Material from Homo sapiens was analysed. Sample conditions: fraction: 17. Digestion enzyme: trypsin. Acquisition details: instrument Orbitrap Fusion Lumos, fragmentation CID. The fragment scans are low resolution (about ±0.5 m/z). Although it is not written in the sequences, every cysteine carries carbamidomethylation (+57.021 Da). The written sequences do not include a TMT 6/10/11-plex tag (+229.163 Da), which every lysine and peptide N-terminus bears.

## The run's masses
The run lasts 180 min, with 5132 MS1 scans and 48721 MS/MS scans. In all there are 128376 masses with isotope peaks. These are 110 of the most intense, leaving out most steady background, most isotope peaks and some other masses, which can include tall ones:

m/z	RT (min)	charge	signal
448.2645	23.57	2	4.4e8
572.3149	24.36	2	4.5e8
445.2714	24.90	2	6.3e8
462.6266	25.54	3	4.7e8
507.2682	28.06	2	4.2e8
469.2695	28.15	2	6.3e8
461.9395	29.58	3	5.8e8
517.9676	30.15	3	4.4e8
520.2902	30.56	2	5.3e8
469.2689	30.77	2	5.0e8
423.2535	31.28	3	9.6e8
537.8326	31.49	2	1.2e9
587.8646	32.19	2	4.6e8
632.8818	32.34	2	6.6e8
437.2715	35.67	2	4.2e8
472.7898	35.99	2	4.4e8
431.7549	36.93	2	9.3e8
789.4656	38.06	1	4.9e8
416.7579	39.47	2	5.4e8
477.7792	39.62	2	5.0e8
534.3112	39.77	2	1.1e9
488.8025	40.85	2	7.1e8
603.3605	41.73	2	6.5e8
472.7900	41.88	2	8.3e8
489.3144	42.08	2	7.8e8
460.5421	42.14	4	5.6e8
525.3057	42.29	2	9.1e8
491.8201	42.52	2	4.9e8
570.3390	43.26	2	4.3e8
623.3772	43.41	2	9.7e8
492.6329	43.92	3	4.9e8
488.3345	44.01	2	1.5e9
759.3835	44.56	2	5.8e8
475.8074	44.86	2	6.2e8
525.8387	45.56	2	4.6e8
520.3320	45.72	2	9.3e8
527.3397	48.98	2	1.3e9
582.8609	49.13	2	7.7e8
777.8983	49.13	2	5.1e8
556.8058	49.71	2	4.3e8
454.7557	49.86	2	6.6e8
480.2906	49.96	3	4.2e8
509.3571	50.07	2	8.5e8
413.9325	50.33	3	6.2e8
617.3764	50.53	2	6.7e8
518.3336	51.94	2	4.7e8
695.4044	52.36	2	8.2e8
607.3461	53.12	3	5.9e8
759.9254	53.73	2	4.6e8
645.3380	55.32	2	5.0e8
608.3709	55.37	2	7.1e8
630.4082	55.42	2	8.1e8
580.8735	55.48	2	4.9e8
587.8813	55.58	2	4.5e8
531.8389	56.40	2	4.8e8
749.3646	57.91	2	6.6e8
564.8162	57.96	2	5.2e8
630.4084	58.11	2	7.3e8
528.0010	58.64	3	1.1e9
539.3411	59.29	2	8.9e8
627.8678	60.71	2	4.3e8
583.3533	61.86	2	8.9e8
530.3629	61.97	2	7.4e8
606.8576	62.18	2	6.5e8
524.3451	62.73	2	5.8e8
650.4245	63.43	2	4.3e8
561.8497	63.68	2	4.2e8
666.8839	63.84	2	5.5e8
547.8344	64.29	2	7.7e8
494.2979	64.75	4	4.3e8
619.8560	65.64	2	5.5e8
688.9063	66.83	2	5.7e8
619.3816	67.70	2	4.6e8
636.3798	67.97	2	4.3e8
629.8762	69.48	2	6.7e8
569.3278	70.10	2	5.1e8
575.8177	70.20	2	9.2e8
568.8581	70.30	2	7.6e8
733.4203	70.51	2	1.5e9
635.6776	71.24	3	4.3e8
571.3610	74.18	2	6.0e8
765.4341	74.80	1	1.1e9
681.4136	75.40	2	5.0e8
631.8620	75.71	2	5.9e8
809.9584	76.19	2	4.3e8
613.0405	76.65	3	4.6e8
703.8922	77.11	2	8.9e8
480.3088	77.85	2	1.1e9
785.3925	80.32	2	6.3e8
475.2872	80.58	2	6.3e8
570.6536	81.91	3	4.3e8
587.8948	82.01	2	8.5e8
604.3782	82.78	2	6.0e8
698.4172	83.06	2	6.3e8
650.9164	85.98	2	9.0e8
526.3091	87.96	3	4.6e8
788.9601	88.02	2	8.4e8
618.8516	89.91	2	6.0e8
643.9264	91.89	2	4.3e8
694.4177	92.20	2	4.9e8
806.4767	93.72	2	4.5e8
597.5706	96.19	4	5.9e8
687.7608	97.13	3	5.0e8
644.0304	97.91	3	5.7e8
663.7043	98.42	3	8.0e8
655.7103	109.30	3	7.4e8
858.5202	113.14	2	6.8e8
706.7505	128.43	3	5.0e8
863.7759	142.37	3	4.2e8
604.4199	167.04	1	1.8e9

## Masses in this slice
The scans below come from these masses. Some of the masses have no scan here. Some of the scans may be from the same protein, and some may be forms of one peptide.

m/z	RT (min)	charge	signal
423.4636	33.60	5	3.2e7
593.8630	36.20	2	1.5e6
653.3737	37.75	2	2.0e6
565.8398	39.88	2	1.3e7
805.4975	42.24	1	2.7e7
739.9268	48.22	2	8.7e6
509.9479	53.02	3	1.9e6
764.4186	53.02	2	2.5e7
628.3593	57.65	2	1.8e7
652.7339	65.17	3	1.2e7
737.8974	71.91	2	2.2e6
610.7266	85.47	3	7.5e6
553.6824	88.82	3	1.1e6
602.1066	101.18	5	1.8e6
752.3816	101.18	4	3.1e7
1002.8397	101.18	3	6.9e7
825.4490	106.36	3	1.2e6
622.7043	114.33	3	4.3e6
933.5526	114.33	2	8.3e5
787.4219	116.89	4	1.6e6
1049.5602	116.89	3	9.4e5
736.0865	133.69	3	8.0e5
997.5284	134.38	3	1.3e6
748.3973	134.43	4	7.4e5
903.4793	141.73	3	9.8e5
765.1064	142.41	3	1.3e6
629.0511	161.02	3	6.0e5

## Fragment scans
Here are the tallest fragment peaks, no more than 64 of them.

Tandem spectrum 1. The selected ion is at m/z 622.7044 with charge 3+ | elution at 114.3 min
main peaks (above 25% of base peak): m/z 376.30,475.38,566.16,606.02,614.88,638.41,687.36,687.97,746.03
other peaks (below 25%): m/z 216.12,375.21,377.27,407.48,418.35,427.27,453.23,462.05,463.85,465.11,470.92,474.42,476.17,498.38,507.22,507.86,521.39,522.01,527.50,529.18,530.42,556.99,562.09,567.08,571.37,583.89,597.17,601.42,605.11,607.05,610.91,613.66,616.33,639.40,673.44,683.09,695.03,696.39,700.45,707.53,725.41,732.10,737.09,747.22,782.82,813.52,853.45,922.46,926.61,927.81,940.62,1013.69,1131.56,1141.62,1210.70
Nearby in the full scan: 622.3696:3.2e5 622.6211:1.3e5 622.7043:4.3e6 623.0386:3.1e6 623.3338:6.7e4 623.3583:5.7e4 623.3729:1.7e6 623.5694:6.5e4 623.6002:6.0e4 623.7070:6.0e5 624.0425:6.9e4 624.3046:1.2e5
Likeliest peptide: IEEVLLSQSYVK 0.99
Ions assigned:
- 376.30: y1
- 377.27: y1 isotope
- 427.27: y5^2+
- 463.85: b6^2+
- 470.92: y6^2+
- 475.38: y2
- 498.38: b7-H2O^2+
- 507.22: b7^2+
- 527.50: y7^2+
- 571.37: b8^2+
- 601.42: b3
- 606.02: b9-H2O^2+
- 614.88: b9^2+
- 638.41: y3
- 639.40: y3 isotope
- 687.36: b10-H2O^2+
- 696.39: b10^2+
- 700.45: b4
- 707.53: y4-H2O
- 725.41: y4
- 737.09: b11-H2O^2+
- 746.03: b11^2+
- 813.52: b5
- 926.61: b6
- 940.62: y6
- 1013.69: b7
- 1210.70: b9-H2O

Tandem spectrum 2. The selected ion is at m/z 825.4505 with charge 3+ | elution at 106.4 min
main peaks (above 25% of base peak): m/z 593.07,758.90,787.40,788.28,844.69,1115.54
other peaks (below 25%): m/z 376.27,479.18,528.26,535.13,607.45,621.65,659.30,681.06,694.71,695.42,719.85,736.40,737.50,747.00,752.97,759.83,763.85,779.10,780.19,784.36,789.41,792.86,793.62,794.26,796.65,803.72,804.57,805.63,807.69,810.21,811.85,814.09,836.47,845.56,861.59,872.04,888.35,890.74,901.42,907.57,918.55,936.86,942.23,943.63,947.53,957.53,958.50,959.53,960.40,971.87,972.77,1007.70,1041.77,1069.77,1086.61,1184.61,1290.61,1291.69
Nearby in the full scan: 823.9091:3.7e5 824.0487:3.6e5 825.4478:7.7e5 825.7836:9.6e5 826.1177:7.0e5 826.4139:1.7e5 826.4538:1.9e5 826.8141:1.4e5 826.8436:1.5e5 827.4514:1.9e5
Likeliest peptide: RPVGGFLLDGFQGNPTTLEAR 0.99
Ions assigned:
- 593.07: b9^2+
- 621.65: b10^2+
- 758.90: b12^2+
- 787.40: y7
- 788.28: y7 isotope
- 844.69: b14^2+
- 901.42: y8
- 918.55: y17^2+
- 943.63: b16^2+
- 958.50: y9
- 959.53: y9 isotope
- 1069.77: b8
- 1086.61: y10
- 1115.54: b19^2+
- 1184.61: b9
- 1290.61: y12
- 1291.69: y12 isotope

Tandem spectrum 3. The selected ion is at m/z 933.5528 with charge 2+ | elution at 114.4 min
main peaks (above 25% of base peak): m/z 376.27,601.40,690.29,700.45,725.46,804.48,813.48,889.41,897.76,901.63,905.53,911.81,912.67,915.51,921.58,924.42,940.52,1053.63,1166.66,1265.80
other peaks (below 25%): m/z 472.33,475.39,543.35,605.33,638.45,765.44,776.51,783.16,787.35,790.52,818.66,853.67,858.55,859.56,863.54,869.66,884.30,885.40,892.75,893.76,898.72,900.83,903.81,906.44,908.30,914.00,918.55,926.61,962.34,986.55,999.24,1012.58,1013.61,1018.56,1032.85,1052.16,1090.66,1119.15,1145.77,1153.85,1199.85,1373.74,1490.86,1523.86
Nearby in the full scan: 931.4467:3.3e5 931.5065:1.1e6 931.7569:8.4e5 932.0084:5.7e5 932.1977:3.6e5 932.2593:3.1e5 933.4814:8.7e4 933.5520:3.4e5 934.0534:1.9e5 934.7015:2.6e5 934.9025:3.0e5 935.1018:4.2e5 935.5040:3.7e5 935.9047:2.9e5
Same neutral mass as scan 1, in a different charge state and at about the same time. The peaks in common include scan 1's b4, b5, b6, y1, y2, y3, y4 and y6.
Likeliest peptide: IEEVLLSQSYVK 0.99
Ions assigned:
- 376.27: y1
- 472.33: b2
- 475.39: y2
- 601.40: b3
- 638.45: y3
- 700.45: b4
- 725.46: y4
- 813.48: b5
- 924.42: precursor-H2O^2+
- 926.61: b6
- 940.52: y6
- 1053.63: y7
- 1166.66: y8
- 1265.80: y9
- 1373.74: b10-H2O
- 1490.86: b11
- 1523.86: y11

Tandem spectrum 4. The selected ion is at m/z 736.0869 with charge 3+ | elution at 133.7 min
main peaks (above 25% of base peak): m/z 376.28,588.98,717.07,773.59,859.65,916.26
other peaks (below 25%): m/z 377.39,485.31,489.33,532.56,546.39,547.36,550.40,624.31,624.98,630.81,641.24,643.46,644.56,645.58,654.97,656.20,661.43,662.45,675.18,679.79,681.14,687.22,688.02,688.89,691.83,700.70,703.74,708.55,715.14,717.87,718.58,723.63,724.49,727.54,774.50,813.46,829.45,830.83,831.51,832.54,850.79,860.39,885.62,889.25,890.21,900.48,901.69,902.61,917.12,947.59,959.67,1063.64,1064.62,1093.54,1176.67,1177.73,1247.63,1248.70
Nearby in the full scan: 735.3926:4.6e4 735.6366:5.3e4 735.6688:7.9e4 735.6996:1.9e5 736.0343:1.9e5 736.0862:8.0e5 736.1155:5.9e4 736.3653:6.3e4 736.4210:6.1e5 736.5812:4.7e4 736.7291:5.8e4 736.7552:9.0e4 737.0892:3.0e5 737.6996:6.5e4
Likeliest peptide: VGDQSLAYIAQGLDGLK 0.99
Ions assigned:
- 376.28: y1
- 377.39: y1 isotope
- 489.33: y2
- 532.56: b8^2+
- 546.39: y3
- 547.36: y3 isotope
- 588.98: b9^2+
- 624.31: b10^2+
- 643.46: y4-H2O
- 661.43: y4
- 662.45: y4 isotope
- 717.07: b12^2+
- 773.59: b13^2+
- 774.50: y5
- 813.46: y6-H2O
- 829.45: b6
- 831.51: y6
- 832.54: y6 isotope
- 859.65: b15^2+
- 900.48: b7
- 916.26: b16^2+
- 959.67: y7
- 1063.64: b8
- 1064.62: b8 isotope
- 1176.67: b9
- 1177.73: b9 isotope
- 1247.63: b10
- 1248.70: b10 isotope

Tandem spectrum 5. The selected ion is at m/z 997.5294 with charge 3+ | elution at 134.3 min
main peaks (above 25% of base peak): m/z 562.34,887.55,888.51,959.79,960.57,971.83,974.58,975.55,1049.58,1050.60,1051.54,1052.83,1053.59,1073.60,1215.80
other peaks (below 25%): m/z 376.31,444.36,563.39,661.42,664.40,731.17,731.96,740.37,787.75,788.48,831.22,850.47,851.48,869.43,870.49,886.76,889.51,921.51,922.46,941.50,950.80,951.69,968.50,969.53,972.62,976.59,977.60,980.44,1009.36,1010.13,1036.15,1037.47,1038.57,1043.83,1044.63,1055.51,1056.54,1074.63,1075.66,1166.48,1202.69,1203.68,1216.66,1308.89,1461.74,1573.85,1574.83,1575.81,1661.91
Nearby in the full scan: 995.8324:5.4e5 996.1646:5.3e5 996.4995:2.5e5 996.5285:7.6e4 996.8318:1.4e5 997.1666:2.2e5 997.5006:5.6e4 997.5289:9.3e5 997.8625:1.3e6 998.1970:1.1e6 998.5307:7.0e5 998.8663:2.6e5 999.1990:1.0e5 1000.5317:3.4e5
Likeliest peptide: LASYWAQPQDALSQEVSPEVWK 0.99
Ions assigned:
- 376.31: y1
- 444.36: y5^2+
- 562.34: y2
- 563.39: y2 isotope
- 661.42: y3
- 664.40: b4
- 731.17: b11^2+
- 787.75: b12^2+
- 831.22: b13^2+
- 850.47: b5
- 869.43: y5-H2O
- 887.55: y5
- 921.51: b6
- 922.46: b6 isotope
- 959.79: b15^2+
- 971.83: y15^2+
- 974.58: y6
- 1009.36: b16^2+
- 1049.58: b7
- 1052.83: b17^2+
- 1073.60: y7
- 1074.63: y7 isotope
- 1202.69: y8
- 1573.85: b12

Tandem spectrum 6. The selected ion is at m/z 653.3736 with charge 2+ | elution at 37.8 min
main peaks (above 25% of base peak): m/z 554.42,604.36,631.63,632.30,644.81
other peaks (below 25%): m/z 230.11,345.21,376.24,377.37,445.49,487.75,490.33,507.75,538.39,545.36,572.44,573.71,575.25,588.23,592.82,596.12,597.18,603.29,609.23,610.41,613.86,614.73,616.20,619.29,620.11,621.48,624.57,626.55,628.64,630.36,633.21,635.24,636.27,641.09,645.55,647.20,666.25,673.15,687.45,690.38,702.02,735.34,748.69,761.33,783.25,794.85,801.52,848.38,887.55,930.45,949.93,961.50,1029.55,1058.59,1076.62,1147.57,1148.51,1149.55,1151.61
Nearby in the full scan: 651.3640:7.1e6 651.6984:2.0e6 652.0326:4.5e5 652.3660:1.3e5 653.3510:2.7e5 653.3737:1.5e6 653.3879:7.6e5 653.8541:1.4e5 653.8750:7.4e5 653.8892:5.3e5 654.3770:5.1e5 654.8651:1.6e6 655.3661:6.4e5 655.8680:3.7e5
Likeliest peptide: DLSAANEK 0.99
Ions assigned:
- 345.21: b1
- 376.24: y1
- 545.36: b3
- 616.20: b4
- 619.29: y3
- 620.11: y3 isotope
- 644.81: precursor-H2O^2+
- 687.45: b5
- 690.38: y4
- 761.33: y5
- 801.52: b6
- 848.38: y6
- 930.45: b7
- 961.50: y7

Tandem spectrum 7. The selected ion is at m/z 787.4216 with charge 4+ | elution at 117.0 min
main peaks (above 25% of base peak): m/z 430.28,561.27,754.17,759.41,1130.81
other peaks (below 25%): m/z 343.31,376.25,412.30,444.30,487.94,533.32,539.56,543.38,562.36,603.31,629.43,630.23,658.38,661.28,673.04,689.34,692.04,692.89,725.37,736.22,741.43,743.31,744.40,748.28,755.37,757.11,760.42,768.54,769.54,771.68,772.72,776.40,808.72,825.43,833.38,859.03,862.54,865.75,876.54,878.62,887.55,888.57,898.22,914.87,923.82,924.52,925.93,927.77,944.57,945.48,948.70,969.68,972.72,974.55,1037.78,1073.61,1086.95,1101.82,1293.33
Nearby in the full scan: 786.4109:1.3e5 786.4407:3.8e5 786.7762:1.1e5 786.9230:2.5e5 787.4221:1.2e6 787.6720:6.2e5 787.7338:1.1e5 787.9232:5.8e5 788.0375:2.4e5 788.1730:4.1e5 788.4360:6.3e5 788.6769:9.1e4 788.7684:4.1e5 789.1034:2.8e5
Relative to scan 5, this peptide measures about 156.09 Da heavier. Shared peaks include that scan's y1, y3, y5, y5^2+, y6 and y7. Shifted by that mass, divided by the ion's charge: scan 5's b12^2+ to 865.75 (b13^2+ here), b15^2+ to 1037.78 (b16^2+ here), b16^2+ to 1086.95 (b17^2+ here), b17^2+ to 1130.81 (b18^2+ here).
Likeliest peptide: RLASYWAQPQDALSQEVSPEVWK 0.99
Ions assigned:
- 376.25: y1
- 444.30: y5^2+
- 487.94: y6^2+
- 539.56: b7^2+
- 603.31: b8^2+
- 629.43: a4
- 661.28: y3
- 859.03: y13^2+
- 865.75: b13^2+
- 887.55: y5
- 888.57: y5 isotope
- 974.55: y6
- 1037.78: b16^2+
- 1073.61: y7
- 1086.95: b17^2+
- 1130.81: b18^2+
- 1293.33: b21^2+

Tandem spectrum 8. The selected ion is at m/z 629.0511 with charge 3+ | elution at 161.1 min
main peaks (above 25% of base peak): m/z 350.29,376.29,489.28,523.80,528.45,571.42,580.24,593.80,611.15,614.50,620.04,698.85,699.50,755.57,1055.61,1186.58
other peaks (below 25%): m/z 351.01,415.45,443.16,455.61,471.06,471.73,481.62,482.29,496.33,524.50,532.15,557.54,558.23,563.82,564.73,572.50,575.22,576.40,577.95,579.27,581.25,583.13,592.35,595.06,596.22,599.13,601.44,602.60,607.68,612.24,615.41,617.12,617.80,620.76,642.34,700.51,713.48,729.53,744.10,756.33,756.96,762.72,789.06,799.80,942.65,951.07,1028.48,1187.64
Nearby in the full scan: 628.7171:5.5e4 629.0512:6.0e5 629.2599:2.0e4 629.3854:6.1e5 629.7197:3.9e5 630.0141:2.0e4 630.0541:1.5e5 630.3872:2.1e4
Likeliest peptide: LQWGDILMPLLK 0.99
Ions assigned:
- 350.29: y4^2+
- 376.29: y1
- 471.73: b6^2+
- 489.28: y2
- 528.45: b7^2+
- 593.80: b8^2+
- 602.60: y3
- 642.34: b9^2+
- 698.85: b10^2+
- 699.50: y4
- 700.51: y4 isotope
- 755.57: b11^2+
- 942.65: b6
- 1055.61: b7
- 1186.58: b8
- 1187.64: b8 isotope

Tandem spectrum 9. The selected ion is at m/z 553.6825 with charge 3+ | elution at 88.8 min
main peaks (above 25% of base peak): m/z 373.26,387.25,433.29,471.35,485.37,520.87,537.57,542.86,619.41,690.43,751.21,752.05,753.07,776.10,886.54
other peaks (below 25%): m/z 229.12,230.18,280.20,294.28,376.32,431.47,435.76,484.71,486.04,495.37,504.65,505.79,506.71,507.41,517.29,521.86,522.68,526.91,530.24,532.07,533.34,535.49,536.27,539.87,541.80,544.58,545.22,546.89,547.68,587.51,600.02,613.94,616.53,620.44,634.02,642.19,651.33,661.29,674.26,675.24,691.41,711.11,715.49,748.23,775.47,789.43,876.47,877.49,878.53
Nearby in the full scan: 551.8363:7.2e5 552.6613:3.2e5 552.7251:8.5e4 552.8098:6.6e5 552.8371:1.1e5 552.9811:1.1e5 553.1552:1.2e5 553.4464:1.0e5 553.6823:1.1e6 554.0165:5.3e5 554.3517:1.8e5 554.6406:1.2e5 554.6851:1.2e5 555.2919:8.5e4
Likeliest peptide: KWPVAWGK 0.99
Ions assigned:
- 294.28: b1^2+
- 376.32: y1
- 387.25: b2^2+
- 433.29: y2
- 485.37: b4^2+
- 520.87: b5^2+
- 587.51: b1
- 613.94: b6^2+
- 619.41: y3
- 620.44: y3 isotope
- 690.43: y4
- 691.41: y4 isotope
- 789.43: y5
- 886.54: y6

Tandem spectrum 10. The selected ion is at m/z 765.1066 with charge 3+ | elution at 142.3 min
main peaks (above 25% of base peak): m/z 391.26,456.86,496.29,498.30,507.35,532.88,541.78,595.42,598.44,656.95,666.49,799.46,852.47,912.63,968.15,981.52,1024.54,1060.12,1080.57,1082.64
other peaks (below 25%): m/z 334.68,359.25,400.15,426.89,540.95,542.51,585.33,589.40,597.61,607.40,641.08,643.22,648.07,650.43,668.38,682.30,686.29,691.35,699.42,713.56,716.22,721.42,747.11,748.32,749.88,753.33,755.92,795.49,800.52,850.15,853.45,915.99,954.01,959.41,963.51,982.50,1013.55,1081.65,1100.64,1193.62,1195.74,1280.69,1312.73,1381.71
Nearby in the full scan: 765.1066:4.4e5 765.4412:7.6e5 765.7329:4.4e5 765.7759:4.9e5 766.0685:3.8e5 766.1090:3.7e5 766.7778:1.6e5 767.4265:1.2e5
Likeliest peptide: AANVTLLTSLVEGEAVHLAR 0.99
Ions assigned:
- 359.25: y3
- 426.89: y8^2+
- 496.29: y4
- 507.35: b8^2+
- 540.95: y10^2+
- 585.33: b4
- 595.42: y5
- 598.44: b10-H2O^2+
- 607.40: b10^2+
- 641.08: y12^2+
- 648.07: b11-H2O^2+
- 656.95: b11^2+
- 666.49: y6
- 668.38: b5-H2O
- 682.30: y13-H2O^2+
- 686.29: b5
- 691.35: y13^2+
- 721.42: b12^2+
- 749.88: b13^2+
- 795.49: y7
- 799.46: b6
- 800.52: b6 isotope
- 850.15: b15^2+
- 852.47: y8
- 853.45: y8 isotope
- 912.63: b7
- 963.51: y9-H2O
- 968.15: b17^2+
- 981.52: y9
- 982.50: y9 isotope
- 1013.55: b8
- 1024.54: b18^2+
- 1060.12: b19^2+
- 1080.57: y10
- 1081.65: y10 isotope
- 1082.64: b9-H2O
- 1100.64: b9
- 1193.62: y11
- 1195.74: b10-H2O
- 1280.69: y12
- 1312.73: b11
- 1381.71: y13

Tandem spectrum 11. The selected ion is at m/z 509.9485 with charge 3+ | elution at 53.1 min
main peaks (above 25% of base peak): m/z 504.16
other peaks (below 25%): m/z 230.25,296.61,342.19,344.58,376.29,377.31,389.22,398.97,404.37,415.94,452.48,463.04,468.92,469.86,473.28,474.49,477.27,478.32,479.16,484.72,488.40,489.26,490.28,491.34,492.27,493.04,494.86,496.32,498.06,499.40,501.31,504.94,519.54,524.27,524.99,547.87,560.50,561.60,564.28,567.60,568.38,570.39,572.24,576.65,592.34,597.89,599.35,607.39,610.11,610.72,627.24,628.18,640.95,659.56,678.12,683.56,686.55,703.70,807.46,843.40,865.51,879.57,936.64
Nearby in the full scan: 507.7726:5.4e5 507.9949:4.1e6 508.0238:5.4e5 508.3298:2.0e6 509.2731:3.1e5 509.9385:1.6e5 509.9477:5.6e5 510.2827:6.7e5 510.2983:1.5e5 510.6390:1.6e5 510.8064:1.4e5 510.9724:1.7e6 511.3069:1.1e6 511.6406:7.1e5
Likeliest peptide: YLTAEETDK 0.99
Ions assigned:
- 376.29: y1
- 377.31: y1 isotope
- 468.92: b6^2+
- 473.28: y2-H2O
- 478.32: a2
- 491.34: y2
- 504.16: precursor-H2O^3+
- 519.54: b7^2+
- 592.34: y3
- 607.39: b3
- 807.46: b5
- 936.64: b6

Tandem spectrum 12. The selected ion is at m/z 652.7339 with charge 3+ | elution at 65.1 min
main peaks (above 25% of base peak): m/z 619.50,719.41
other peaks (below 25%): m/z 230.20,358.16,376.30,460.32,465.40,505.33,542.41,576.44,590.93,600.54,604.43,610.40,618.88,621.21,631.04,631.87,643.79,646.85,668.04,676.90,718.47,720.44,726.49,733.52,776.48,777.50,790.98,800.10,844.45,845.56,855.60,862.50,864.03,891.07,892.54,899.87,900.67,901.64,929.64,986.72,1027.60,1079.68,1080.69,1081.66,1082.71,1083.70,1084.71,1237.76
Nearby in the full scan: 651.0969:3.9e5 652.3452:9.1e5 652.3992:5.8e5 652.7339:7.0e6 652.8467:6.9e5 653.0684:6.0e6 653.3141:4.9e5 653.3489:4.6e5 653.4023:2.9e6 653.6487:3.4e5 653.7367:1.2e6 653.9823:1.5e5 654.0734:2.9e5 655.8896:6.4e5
Likeliest peptide: QFVDGPPGPVKK 0.99
Ions assigned:
- 358.16: b1
- 376.30: y1
- 465.40: y4^2+
- 505.33: b2
- 542.41: y6^2+
- 590.93: y7^2+
- 604.43: b3
- 619.50: y8^2+
- 646.85: precursor-H2O^3+
- 676.90: y9^2+
- 719.41: b4
- 720.44: b4 isotope
- 726.49: y10^2+
- 776.48: b5
- 777.50: b5 isotope
- 800.10: y11^2+
- 929.64: y4
- 986.72: y5
- 1027.60: b8
- 1083.70: y6
- 1084.71: y6 isotope

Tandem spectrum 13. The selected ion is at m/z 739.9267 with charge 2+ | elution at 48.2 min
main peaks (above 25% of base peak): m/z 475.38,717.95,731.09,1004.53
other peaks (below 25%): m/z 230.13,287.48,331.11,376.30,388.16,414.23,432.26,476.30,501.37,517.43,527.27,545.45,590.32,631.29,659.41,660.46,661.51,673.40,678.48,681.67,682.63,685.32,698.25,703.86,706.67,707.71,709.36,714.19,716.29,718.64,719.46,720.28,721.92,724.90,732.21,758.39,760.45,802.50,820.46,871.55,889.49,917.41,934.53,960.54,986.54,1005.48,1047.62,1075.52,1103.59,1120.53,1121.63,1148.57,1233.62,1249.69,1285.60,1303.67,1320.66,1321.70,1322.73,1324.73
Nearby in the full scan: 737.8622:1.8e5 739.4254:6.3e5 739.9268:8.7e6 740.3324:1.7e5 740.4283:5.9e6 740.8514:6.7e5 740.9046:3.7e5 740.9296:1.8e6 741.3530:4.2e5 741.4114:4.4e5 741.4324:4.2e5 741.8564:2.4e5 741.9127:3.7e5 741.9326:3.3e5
Likeliest peptide: TTINTEDVK 0.99
Ions assigned:
- 331.11: b1
- 376.30: y1
- 414.23: b2-H2O
- 432.26: b2
- 475.38: y2
- 476.30: y2 isotope
- 517.43: a3
- 527.27: b3-H2O
- 545.45: b3
- 590.32: y3
- 659.41: b4
- 660.46: b4 isotope
- 719.46: y4
- 720.28: y4 isotope
- 731.09: precursor-H2O^2+
- 760.45: b5
- 802.50: y5-H2O
- 820.46: y5
- 871.55: b6-H2O
- 889.49: b6
- 917.41: y6-NH3
- 934.53: y6
- 986.54: b7-H2O
- 1004.53: b7
- 1005.48: b7 isotope
- 1047.62: y7
- 1103.59: b8
- 1148.57: y8

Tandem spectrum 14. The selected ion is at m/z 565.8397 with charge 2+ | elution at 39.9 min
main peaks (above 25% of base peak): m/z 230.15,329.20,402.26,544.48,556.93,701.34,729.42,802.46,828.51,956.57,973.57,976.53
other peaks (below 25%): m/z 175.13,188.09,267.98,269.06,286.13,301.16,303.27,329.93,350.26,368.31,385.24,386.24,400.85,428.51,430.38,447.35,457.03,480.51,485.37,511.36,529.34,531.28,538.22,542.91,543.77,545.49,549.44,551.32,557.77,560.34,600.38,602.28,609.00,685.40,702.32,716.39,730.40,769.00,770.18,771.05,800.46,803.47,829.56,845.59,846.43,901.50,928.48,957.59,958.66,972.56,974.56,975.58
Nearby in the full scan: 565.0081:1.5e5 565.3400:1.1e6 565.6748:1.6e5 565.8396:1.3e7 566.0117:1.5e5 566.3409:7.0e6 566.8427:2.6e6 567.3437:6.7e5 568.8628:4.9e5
Likeliest peptide: VTVAEVQR 0.99
Ions assigned:
- 175.13: y1
- 286.13: y2-NH3
- 301.16: a1
- 303.27: y2
- 329.20: b1
- 385.24: y3-NH3
- 402.26: y3 or a2
- 430.38: b2
- 511.36: b3-H2O
- 529.34: b3
- 531.28: y4
- 556.93: precursor-H2O^2+
- 600.38: b4
- 602.28: y5
- 701.34: y6
- 702.32: y6 isotope
- 729.42: b5
- 730.40: b5 isotope
- 800.46: a6
- 802.46: y7
- 803.47: y7 isotope
- 828.51: b6
- 829.56: b6 isotope
- 956.57: b7
- 957.59: b7 isotope

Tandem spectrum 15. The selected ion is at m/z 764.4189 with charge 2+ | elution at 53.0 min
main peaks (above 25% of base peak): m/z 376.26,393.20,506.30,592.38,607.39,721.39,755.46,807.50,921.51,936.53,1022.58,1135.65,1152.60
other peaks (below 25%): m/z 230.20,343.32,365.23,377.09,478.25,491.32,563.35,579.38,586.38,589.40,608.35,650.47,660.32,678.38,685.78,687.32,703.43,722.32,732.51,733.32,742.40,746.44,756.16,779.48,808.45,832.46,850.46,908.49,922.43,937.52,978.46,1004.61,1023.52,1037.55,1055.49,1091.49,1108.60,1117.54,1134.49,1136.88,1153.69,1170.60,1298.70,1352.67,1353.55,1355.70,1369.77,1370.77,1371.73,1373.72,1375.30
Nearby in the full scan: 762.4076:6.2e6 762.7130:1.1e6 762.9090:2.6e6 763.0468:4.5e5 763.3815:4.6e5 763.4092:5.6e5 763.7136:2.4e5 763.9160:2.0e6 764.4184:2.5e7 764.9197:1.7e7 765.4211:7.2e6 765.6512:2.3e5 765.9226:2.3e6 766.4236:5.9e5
The same neutral mass as scan 11, at another charge and at about the same time. Shared peaks include scan 11's b3, b5, b6, y1, y2 and y3.
Likeliest peptide: YLTAEETDK 0.99
Ions assigned:
- 365.23: a1
- 376.26: y1
- 377.09: y1 isotope
- 393.20: b1
- 478.25: a2
- 491.32: y2
- 506.30: b2
- 579.38: a3
- 589.40: b3-H2O
- 592.38: y3
- 607.39: b3
- 608.35: b3 isotope
- 650.47: a4
- 660.32: b4-H2O
- 678.38: b4
- 703.43: y4-H2O
- 721.39: y4
- 722.32: y4 isotope
- 755.46: precursor-H2O^2+
- 779.48: a5
- 807.50: b5
- 808.45: b5 isotope
- 832.46: y5-H2O
- 850.46: y5
- 908.49: a6
- 921.51: y6
- 922.43: y6 isotope
- 936.53: b6
- 937.52: b6 isotope
- 1004.61: y7-H2O
- 1022.58: y7
- 1023.52: y7 isotope
- 1037.55: b7
- 1117.54: y8-H2O
- 1134.49: b8-H2O
- 1135.65: y8
- 1152.60: b8
- 1153.69: b8 isotope

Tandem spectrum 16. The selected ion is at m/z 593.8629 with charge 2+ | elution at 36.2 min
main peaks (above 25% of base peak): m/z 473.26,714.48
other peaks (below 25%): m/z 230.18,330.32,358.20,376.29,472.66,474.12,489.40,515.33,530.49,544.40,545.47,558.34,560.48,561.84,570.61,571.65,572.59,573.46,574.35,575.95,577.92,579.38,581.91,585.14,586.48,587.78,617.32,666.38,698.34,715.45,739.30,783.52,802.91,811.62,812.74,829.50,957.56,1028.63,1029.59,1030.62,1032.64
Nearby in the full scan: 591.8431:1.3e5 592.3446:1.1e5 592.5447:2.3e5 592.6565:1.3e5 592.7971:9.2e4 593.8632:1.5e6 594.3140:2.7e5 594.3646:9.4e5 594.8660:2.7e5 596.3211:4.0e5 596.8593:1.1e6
Likeliest peptide: QDPGAIK 0.95
Ions assigned:
- 358.20: b1
- 376.29: y1
- 473.26: b2
- 474.12: b2 isotope
- 489.40: y2
- 560.48: y3
- 585.14: precursor-H2O^2+
- 698.34: b5
- 714.48: y5
- 715.45: y5 isotope
- 829.50: y6

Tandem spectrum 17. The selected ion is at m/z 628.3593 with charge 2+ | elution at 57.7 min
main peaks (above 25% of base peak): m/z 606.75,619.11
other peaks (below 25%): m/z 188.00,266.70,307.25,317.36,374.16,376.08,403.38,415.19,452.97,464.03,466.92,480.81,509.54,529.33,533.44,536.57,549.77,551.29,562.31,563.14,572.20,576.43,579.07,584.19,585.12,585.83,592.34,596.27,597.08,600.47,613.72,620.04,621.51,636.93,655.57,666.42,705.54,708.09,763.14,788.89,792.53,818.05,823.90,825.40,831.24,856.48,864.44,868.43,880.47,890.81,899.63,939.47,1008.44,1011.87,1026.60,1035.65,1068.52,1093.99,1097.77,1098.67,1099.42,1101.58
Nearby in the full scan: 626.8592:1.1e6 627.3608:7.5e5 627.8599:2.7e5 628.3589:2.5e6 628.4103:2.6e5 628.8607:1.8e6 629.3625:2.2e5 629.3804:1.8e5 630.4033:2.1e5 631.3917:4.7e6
Likeliest peptide: SFSPTMK 0.90
Ions assigned:
- 317.36: b1
- 533.44: b3-H2O
- 551.29: b3
- 619.11: precursor-H2O^2+
- 705.54: y4
- 792.53: y5
- 880.47: b6
- 939.47: y6

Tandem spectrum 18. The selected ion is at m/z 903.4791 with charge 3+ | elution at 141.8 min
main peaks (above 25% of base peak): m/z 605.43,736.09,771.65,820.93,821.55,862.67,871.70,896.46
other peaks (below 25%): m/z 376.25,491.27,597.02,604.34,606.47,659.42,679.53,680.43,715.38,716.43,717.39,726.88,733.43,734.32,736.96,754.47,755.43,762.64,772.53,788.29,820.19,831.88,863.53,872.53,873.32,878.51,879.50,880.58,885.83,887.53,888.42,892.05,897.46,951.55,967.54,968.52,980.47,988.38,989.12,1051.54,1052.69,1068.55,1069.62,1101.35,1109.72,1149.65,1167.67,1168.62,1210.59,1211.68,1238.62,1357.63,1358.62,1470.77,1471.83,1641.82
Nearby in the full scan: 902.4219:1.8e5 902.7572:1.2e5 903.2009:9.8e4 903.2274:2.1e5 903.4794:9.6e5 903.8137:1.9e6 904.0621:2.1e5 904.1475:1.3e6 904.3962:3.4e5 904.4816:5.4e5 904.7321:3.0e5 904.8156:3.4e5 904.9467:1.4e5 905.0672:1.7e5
Likeliest peptide: TYLFPETEFIAVTAYQNDK 0.99
Ions assigned:
- 376.25: y1
- 491.27: y2
- 605.43: y3
- 606.47: y3 isotope
- 679.53: b9^2+
- 715.38: y4-H2O
- 726.88: b10-H2O^2+
- 733.43: y4
- 734.32: y4 isotope
- 736.09: b10^2+
- 754.47: b4
- 755.43: b4 isotope
- 771.65: b11^2+
- 820.93: b12^2+
- 862.67: b13-H2O^2+
- 871.70: b13^2+
- 878.51: y5-H2O
- 879.50: y5-NH3
- 880.58: y5-NH3 isotope
- 896.46: y5
- 897.46: y5 isotope
- 967.54: y6
- 968.52: y6 isotope
- 980.47: b6
- 1068.55: y7
- 1069.62: y7 isotope
- 1109.72: b17^2+
- 1149.65: y8-H2O
- 1167.67: y8
- 1168.62: y8 isotope
- 1210.59: b8
- 1211.68: b8 isotope
- 1238.62: y9
- 1357.63: b9
- 1358.62: b9 isotope
- 1470.77: b10

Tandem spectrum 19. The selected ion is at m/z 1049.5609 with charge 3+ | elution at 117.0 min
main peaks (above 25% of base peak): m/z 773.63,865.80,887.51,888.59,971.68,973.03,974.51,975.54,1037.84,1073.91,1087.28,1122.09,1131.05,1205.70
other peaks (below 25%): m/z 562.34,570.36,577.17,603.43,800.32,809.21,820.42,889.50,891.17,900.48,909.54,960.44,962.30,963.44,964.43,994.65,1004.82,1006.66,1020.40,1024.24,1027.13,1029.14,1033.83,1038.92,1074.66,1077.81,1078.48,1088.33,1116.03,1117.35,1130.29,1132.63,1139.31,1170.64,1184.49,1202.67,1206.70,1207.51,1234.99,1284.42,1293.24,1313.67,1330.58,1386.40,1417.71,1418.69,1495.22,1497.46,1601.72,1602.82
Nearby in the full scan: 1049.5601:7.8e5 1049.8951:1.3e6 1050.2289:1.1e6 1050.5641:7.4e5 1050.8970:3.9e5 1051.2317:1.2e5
The same neutral mass as scan 7, in a different charge state and at about the same time. The peaks in common include that scan's b8^2+, b13^2+, b16^2+, b17^2+, b18^2+, b21^2+, y5 and y6.
Likeliest peptide: RLASYWAQPQDALSQEVSPEVWK 0.99
Ions assigned:
- 562.34: y2
- 570.36: b3
- 603.43: b8^2+
- 773.63: b11^2+
- 809.21: b12^2+
- 820.42: b5
- 865.80: b13^2+
- 887.51: y5
- 888.59: y5 isotope
- 971.68: y15^2+
- 973.03: b15^2+
- 974.51: y6
- 975.54: y6 isotope
- 1006.66: b6
- 1037.84: b16^2+
- 1087.28: b17^2+
- 1131.05: b18^2+
- 1202.67: y8
- 1205.70: b8
- 1206.70: b8 isotope
- 1284.42: b21-H2O^2+
- 1293.24: b21^2+
- 1313.67: y9-NH3
- 1330.58: y9
- 1386.40: b22^2+
- 1417.71: y10
- 1418.69: y10 isotope

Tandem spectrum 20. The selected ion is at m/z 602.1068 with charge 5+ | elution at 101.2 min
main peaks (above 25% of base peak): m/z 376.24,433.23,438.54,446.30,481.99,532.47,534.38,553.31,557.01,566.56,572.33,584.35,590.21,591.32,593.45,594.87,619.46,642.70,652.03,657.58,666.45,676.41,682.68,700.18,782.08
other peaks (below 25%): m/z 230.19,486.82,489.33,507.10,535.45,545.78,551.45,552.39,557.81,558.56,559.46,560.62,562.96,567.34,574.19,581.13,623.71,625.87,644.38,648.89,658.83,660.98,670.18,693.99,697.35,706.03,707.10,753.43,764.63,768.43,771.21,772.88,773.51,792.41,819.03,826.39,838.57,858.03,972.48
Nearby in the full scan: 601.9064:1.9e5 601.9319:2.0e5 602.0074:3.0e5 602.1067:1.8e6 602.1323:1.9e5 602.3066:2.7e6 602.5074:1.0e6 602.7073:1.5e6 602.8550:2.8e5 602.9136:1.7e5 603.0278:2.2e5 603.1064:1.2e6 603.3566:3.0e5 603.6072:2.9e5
Likeliest peptide: QAFTDVATGSLGQGLGAACGM[Oxidation]AYTGK 0.90
Ions assigned:
- 376.24: y1
- 433.23: y2
- 486.82: y7^2+
- 534.38: y3
- 535.45: y3 isotope
- 666.45: y11^2+
- 697.35: y4
- 753.43: b13^2+
- 768.43: y5
- 782.08: b14^2+
- 792.41: b5
- 838.57: b15^2+
- 858.03: b16-H2O^2+
- 972.48: y7 or y18^2+

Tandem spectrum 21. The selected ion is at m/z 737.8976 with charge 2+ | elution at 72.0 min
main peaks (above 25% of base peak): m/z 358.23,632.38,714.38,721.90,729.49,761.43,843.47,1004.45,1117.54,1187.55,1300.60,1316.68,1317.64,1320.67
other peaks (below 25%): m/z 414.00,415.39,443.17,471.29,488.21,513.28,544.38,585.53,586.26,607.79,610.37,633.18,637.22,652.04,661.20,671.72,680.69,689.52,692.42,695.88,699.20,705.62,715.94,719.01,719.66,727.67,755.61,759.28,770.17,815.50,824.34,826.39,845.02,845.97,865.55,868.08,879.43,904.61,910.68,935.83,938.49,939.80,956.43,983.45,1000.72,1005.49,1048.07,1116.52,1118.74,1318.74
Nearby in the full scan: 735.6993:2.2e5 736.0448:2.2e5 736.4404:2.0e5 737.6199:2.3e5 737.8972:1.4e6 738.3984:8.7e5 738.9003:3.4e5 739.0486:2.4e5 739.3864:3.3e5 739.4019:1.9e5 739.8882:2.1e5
Likeliest peptide: QLNEELCALR 0.99
Ions assigned:
- 358.23: b1
- 443.17: a2
- 471.29: b2
- 632.38: y5
- 633.18: y5 isotope
- 714.38: b4
- 761.43: y6
- 826.39: b5-NH3
- 843.47: b5
- 938.49: b6-H2O
- 956.43: b6
- 1004.45: y8
- 1005.49: y8 isotope
- 1116.52: b7
- 1117.54: y9
- 1187.55: b8
- 1300.60: b9

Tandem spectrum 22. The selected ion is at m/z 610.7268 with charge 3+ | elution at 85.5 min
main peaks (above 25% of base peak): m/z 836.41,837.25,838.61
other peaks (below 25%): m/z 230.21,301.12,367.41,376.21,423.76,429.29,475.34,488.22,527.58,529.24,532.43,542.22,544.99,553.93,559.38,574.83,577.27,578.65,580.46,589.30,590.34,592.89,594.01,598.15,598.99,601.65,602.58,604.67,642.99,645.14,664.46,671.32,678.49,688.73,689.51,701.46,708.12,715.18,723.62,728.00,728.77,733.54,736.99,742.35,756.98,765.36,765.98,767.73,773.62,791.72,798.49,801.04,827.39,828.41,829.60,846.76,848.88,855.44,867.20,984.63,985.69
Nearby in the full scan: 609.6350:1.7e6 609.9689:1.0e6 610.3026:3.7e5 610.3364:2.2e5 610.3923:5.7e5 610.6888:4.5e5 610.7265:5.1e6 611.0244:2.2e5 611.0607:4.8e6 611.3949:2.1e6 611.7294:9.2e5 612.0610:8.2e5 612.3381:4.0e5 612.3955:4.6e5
Likeliest peptide: AQLEALELKK 0.99
Ions assigned:
- 301.12: b1
- 376.21: y1
- 423.76: y3^2+
- 429.29: b2
- 542.22: b3
- 544.99: y5^2+
- 580.46: y6^2+
- 604.67: precursor-H2O^3+
- 645.14: y7^2+
- 671.32: b4
- 701.46: y8^2+
- 728.00: b9^2+
- 733.54: y2
- 742.35: b5
- 765.36: y9^2+
- 829.60: y3-NH3
- 855.44: b6
- 984.63: b7
- 985.69: b7 isotope

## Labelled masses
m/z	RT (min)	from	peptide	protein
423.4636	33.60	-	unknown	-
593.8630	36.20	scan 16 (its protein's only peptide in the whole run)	QDPGAIK	ARHGAP31 (rests on one peptide)
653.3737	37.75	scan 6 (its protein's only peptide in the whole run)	DLSAANEK	LRRC45 (rests on one peptide)
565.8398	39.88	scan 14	VTVAEVQR	TFAP2A (or a close relative)
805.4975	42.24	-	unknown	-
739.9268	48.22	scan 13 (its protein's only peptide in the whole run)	TTINTEDVK	CENPS (rests on one peptide)
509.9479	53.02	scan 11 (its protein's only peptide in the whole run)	YLTAEETDK	NCOA5 (rests on one peptide)
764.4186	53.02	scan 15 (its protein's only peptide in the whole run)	YLTAEETDK	NCOA5 (rests on one peptide)
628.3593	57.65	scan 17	SFSPTMK	SBNO1
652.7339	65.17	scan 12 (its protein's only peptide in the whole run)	QFVDGPPGPVKK	RACGAP1 (rests on one peptide)
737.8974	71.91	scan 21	QLNEELCALR	WWC3
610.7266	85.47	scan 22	AQLEALELKK	HELZ
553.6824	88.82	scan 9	KWPVAWGK	HELZ
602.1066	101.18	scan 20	QAFTDVATGSLGQGLGAACGM[Oxidation]AYTGK	TKT
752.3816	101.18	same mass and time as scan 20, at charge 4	QAFTDVATGSLGQGLGAACGM[Oxidation]AYTGK	TKT
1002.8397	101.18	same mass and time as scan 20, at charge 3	QAFTDVATGSLGQGLGAACGM[Oxidation]AYTGK	TKT
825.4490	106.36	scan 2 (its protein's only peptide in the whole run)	RPVGGFLLDGFQGNPTTLEAR	QTRT2 (rests on one peptide)
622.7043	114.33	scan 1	IEEVLLSQSYVK	SBNO1
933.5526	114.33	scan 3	IEEVLLSQSYVK	SBNO1
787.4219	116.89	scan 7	RLASYWAQPQDALSQEVSPEVWK	AGK
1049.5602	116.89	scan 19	RLASYWAQPQDALSQEVSPEVWK	AGK
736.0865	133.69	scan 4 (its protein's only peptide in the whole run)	VGDQSLAYIAQGLDGLK	FBXL14 (rests on one peptide)
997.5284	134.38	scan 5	LASYWAQPQDALSQEVSPEVWK	AGK
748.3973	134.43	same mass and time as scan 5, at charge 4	LASYWAQPQDALSQEVSPEVWK	AGK
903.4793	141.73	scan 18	TYLFPETEFIAVTAYQNDK	TBX3
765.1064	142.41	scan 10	AANVTLLTSLVEGEAVHLAR	TFAP2A (or a close relative)
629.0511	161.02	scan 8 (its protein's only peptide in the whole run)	LQWGDILMPLLK	GXYLT1 (rests on one peptide)

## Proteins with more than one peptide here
- Scans 1, 3 and 17: 2 peptides of Protein strawberry notch homolog 1 (SBNO1, A3KN83). These scans cover residues 212-218 and 545-556 of its 1393 residues.
- Scans 5, 7 and 19: 2 peptides of Acylglycerol kinase, mitochondrial (AGK, Q53H12). These scans cover residues 282-304 of its 422 residues.
- Scans 9 and 22: 2 peptides of Probable helicase with zinc finger domain (HELZ, P42694). These scans cover residues 937-944 and 1087-1096 of its 1942 residues.
- Scans 10 and 14: 2 peptides of Transcription factor AP-2-alpha (TFAP2A, P05549). These scans cover residues 229-236 and 283-302 of its 437 residues. Each could also come from a close relative.